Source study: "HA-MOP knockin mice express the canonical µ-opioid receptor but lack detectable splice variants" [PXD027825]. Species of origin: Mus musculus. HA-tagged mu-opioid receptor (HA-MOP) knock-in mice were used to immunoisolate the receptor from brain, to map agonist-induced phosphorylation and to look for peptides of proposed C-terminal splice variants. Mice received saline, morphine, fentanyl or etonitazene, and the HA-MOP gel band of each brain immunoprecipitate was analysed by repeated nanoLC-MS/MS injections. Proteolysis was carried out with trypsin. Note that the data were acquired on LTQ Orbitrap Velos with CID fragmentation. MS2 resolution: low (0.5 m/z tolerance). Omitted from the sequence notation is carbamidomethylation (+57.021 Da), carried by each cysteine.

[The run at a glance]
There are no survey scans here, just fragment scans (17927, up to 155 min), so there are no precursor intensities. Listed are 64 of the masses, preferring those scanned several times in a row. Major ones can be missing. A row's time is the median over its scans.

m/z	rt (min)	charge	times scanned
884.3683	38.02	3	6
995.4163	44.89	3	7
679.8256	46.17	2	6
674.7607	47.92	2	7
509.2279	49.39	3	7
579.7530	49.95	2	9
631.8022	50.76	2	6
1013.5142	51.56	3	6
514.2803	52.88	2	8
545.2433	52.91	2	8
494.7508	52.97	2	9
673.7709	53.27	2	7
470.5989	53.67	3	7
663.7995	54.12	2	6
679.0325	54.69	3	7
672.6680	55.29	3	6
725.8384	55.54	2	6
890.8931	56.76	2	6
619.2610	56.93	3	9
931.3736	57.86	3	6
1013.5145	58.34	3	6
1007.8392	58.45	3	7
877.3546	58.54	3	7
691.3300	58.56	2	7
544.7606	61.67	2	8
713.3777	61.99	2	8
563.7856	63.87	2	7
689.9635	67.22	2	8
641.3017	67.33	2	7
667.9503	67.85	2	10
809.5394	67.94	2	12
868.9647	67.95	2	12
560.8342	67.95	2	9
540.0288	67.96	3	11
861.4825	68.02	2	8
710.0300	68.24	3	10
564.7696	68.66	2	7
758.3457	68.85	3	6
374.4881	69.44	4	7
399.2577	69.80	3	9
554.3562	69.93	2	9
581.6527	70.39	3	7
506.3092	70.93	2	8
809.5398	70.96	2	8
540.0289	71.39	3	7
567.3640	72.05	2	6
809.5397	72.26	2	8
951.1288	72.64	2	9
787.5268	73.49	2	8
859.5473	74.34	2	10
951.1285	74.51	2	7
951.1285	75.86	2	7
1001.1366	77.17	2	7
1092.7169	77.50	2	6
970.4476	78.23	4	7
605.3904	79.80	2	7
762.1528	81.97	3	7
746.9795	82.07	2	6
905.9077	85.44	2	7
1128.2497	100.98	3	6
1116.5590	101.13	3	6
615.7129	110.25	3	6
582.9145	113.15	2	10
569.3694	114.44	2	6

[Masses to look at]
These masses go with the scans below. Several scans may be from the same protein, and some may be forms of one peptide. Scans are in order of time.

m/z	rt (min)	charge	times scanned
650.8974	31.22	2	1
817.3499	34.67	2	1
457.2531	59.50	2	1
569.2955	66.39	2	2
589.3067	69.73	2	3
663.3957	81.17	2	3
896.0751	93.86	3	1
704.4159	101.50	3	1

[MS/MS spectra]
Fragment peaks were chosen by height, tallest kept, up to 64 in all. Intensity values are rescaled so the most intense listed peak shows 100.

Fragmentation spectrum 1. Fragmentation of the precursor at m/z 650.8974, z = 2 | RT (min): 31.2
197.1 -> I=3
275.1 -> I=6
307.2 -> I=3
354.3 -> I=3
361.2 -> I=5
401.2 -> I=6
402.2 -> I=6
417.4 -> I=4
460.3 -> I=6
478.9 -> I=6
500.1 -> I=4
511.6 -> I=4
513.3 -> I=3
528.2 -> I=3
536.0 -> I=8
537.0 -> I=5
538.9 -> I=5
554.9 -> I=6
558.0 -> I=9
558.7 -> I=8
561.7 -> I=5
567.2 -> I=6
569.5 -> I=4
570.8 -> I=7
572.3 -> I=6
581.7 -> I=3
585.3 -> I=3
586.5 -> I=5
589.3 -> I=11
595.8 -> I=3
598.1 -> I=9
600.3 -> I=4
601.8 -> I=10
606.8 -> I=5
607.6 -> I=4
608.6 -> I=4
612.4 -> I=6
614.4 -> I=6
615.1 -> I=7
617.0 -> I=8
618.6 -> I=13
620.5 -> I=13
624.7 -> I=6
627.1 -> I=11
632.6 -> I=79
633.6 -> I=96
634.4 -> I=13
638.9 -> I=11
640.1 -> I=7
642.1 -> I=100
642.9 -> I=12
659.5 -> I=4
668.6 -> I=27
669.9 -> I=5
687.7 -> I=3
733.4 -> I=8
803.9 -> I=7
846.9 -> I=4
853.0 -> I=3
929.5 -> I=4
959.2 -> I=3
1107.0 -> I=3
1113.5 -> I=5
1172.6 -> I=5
Candidates, best first:
#1 KEIIAIPIFEK [85%]
Source protein: Outer kinetochore KNL1 complex subunit KNL1 (Knl1, Q66JQ7)
Fragment assignments:
354.3  b3-NH3
633.6  y5
642.1  parent-H2O²⁺
668.6  b6

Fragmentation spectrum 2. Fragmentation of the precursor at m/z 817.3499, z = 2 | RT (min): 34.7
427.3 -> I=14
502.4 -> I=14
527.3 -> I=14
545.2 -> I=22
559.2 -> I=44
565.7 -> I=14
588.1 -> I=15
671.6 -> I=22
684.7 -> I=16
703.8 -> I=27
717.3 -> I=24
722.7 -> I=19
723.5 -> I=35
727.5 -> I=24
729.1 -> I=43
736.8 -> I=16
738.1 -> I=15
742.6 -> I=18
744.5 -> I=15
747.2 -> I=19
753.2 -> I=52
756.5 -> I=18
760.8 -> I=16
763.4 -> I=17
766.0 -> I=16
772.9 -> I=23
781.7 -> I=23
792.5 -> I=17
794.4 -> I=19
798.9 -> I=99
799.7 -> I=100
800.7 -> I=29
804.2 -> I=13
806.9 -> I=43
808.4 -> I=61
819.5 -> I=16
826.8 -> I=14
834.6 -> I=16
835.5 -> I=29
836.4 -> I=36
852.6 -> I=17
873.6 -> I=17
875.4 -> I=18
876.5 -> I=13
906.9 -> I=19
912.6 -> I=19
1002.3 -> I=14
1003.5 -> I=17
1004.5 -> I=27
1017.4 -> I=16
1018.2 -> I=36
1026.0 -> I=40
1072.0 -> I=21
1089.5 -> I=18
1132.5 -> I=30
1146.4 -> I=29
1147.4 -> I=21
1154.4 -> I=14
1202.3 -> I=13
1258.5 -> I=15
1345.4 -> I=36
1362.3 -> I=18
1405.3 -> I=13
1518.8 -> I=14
Candidates, best first: not identified

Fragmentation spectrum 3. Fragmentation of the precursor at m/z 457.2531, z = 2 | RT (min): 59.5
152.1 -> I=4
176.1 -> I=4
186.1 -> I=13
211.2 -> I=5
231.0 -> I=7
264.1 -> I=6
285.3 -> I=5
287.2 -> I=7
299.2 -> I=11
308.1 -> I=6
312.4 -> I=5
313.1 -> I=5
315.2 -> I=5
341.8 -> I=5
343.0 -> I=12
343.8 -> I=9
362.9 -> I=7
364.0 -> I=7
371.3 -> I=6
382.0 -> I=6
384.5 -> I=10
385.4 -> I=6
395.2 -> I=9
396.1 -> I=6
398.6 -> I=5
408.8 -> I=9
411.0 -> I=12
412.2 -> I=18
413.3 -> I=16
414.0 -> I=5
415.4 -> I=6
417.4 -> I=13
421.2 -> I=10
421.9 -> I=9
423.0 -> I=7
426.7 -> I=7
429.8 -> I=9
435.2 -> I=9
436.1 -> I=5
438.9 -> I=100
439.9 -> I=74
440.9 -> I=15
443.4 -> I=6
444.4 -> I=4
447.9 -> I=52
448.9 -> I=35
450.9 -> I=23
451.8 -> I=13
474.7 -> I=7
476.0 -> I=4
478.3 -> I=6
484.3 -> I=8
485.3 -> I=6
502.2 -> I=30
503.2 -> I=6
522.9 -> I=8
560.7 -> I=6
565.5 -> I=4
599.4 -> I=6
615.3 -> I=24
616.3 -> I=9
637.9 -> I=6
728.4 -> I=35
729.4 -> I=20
Candidates, best first:
#1 GQLLPQ(+0.98)EK [90%]
Source protein: Immunoglobulin heavy constant mu (Ighm, P01872)
Fragment assignments:
186.1  b2
299.2  b3 or y5-H2O²⁺
395.2  b4-NH3
412.2  b4
447.9  parent-H2O²⁺
484.3  y4-H2O
502.2  y4
503.2  y4 M+1
615.3  y5
616.3  y5 M+1
728.4  y6
729.4  y6 M+1

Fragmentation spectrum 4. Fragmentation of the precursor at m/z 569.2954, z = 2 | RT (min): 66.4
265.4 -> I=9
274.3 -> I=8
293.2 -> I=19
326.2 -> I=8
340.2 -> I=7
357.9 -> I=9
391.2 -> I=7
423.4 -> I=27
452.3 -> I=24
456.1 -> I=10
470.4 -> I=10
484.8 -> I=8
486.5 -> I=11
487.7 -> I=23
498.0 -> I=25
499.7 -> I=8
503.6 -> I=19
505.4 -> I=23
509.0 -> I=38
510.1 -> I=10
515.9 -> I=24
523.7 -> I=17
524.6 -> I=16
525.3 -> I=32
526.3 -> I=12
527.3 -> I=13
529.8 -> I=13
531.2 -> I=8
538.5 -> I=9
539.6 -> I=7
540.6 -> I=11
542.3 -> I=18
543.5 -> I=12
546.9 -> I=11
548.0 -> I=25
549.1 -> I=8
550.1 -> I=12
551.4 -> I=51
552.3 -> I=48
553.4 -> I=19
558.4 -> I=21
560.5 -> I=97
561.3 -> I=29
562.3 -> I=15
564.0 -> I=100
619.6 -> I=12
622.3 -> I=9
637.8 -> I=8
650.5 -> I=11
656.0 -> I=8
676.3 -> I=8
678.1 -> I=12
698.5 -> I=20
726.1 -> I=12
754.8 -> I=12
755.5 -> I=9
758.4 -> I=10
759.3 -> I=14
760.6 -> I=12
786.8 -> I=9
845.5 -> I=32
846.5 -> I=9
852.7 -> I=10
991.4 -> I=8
Candidates, best first:
#1 DPM(+15.99)RPPGPVR [90%]
Source protein: Immunoglobulin-like and fibronectin type III domain-containing protein 1 (Igfn1, Q3KNY0)
Fragment assignments:
274.3  y2
525.3  y5
526.3  y5 M+1
560.5  parent-H2O²⁺
622.3  y6

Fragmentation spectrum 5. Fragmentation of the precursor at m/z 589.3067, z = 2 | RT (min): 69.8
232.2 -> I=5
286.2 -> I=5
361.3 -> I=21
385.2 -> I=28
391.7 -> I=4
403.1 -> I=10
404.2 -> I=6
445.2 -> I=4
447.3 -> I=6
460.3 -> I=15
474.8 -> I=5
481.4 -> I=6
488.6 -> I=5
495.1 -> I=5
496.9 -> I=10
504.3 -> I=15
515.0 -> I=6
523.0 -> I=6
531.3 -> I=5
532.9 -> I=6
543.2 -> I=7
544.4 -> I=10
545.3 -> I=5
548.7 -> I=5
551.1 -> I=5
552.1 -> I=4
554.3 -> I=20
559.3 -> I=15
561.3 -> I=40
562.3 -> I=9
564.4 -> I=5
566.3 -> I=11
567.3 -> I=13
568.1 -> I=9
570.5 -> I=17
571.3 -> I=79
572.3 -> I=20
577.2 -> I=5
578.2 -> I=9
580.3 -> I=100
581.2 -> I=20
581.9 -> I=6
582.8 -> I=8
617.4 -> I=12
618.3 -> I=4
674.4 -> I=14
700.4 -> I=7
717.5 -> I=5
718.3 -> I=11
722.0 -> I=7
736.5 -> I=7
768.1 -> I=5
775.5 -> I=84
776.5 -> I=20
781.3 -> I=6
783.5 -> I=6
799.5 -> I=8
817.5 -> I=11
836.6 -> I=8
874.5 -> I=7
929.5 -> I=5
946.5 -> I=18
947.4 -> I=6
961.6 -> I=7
Candidates, best first:
#1 DTSVTLTVEGR [99%]
Source protein: Probable ATP-dependent RNA helicase DHX35 (Dhx35, A2ACQ1)
Fragment assignments:
232.2  y2
286.2  b3-H2O
361.3  y3
385.2  b4-H2O
460.3  y4
481.4  y9²⁺
504.3  b5
561.3  y5
562.3  y5 M+1
580.3  parent-H2O²⁺
617.4  b6
618.3  b6 M+1
674.4  y6
700.4  b7-H2O
718.3  b7
775.5  y7
776.5  y7 M+1
799.5  b8-H2O
817.5  b8
874.5  y8
946.5  b9
947.4  b9 M+1
961.6  y9

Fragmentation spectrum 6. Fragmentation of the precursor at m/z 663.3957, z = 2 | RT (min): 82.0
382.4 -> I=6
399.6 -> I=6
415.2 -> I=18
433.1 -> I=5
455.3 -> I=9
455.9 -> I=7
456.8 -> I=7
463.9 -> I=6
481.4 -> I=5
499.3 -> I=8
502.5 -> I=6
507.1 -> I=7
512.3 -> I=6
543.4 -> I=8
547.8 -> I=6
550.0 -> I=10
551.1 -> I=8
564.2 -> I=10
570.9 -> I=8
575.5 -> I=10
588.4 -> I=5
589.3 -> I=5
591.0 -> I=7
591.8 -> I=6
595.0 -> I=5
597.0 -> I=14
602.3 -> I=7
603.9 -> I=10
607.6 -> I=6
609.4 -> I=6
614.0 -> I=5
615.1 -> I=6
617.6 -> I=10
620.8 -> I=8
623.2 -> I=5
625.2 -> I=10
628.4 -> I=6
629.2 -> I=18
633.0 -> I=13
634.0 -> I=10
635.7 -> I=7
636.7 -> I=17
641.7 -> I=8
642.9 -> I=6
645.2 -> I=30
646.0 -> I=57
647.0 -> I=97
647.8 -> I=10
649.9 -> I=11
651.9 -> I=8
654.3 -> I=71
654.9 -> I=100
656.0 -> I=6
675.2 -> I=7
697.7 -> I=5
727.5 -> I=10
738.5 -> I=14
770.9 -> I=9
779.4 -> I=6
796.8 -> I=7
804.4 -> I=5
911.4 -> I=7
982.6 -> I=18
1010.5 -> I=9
Candidates, best first: no reliable match

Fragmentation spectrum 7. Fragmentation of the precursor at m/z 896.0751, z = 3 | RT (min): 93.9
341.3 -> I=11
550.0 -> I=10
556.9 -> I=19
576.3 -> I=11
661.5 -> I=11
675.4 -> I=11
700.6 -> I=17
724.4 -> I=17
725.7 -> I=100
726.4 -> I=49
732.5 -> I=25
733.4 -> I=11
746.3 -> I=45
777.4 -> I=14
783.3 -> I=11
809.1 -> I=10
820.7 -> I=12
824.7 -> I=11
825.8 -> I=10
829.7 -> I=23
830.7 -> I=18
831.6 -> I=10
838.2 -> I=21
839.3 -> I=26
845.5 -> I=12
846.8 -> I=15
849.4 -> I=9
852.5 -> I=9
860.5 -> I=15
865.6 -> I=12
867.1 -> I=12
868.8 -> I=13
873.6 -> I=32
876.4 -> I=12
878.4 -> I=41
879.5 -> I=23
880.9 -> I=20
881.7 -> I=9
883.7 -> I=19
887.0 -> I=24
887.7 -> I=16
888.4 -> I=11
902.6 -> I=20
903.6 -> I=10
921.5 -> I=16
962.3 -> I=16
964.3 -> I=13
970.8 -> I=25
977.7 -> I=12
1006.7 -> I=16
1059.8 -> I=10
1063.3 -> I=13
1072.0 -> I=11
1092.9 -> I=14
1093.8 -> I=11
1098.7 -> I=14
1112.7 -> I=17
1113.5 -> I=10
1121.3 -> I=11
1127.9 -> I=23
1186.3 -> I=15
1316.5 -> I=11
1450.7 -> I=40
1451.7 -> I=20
Candidates, best first:
#1 TTIPEEEEEEEEEPIGVAVE(+14.02)EER [20%]
#2 TTIPEEEEEEEEEPIGVAVEE(+14.02)ER [10%]
#3 TTIPEEEEEEEEEPIGVAVEEE(+14.02)R [10%]
These differ only in where the modification sits.
Source protein: Lamin-B1 (Lmnb1, P14733), if the peptide is right
Fragment assignments for the leading candidate:
556.9  y10²⁺
576.3  y4
675.4  y5
746.3  y6
845.5  y7
902.6  y8
903.6  y8 M+1
921.5  b16²⁺
1006.7  b18²⁺
1112.7  y10
1113.5  y10 M+1
1127.9  b20²⁺
1186.3  y20²⁺
1316.5  b11

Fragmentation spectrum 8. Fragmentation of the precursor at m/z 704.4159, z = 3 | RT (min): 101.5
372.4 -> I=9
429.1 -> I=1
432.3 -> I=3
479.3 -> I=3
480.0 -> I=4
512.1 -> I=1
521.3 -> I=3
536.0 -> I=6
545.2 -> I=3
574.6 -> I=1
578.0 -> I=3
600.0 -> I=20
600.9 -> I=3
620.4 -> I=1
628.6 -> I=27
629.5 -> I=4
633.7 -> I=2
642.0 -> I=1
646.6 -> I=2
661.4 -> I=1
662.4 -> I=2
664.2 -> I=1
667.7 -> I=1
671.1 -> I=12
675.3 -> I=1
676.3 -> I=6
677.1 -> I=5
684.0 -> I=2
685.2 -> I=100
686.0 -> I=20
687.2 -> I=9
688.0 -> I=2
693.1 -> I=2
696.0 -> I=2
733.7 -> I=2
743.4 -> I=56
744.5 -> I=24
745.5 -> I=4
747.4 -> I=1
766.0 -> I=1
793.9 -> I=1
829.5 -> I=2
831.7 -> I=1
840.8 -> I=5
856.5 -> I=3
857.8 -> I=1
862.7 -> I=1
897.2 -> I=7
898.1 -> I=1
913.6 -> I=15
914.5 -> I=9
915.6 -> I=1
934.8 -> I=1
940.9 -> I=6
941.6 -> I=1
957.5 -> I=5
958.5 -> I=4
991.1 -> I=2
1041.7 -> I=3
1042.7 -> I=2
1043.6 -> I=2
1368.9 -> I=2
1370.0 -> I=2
Candidates, best first:
#1 GILHPTPIQIQGIPTILSGR [99%]
Source protein: Probable ATP-dependent RNA helicase DDX41 (Ddx41, Q91VN6)
Fragment assignments:
372.4  y7²⁺
432.3  y4
479.3  b9²⁺
521.3  y10²⁺
536.0  b10²⁺
545.2  y5
578.0  y11²⁺
600.0  b11²⁺
628.6  b12²⁺
646.6  y6
685.2  b13²⁺
733.7  b14²⁺
743.4  y7
744.5  y7 M+1
829.5  b8
840.8  b16²⁺
856.5  y8
897.2  b17²⁺
913.6  y9
940.9  b18²⁺
957.5  b9
958.5  b9 M+1
1041.7  y10
1042.7  y10 M+1
1368.9  b13
1370.0  b13 M+1

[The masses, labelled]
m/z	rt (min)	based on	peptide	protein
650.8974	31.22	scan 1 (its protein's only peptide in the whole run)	KEIIAIPIFEK	Knl1 (rests on one peptide)
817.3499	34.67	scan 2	unlabelled	-
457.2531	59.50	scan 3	GQLLPQ(+0.98)EK	Ighm
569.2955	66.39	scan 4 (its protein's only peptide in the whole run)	DPM(+15.99)RPPGPVR	Igfn1 (rests on one peptide)
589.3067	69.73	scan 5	DTSVTLTVEGR	Dhx35
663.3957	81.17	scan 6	unlabelled	-
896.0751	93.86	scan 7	TTIPEEEEEEEEEPIGVAVE(+14.02)EER (only a guess)	Lmnb1, if the peptide is right
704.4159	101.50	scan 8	GILHPTPIQIQGIPTILSGR	Ddx41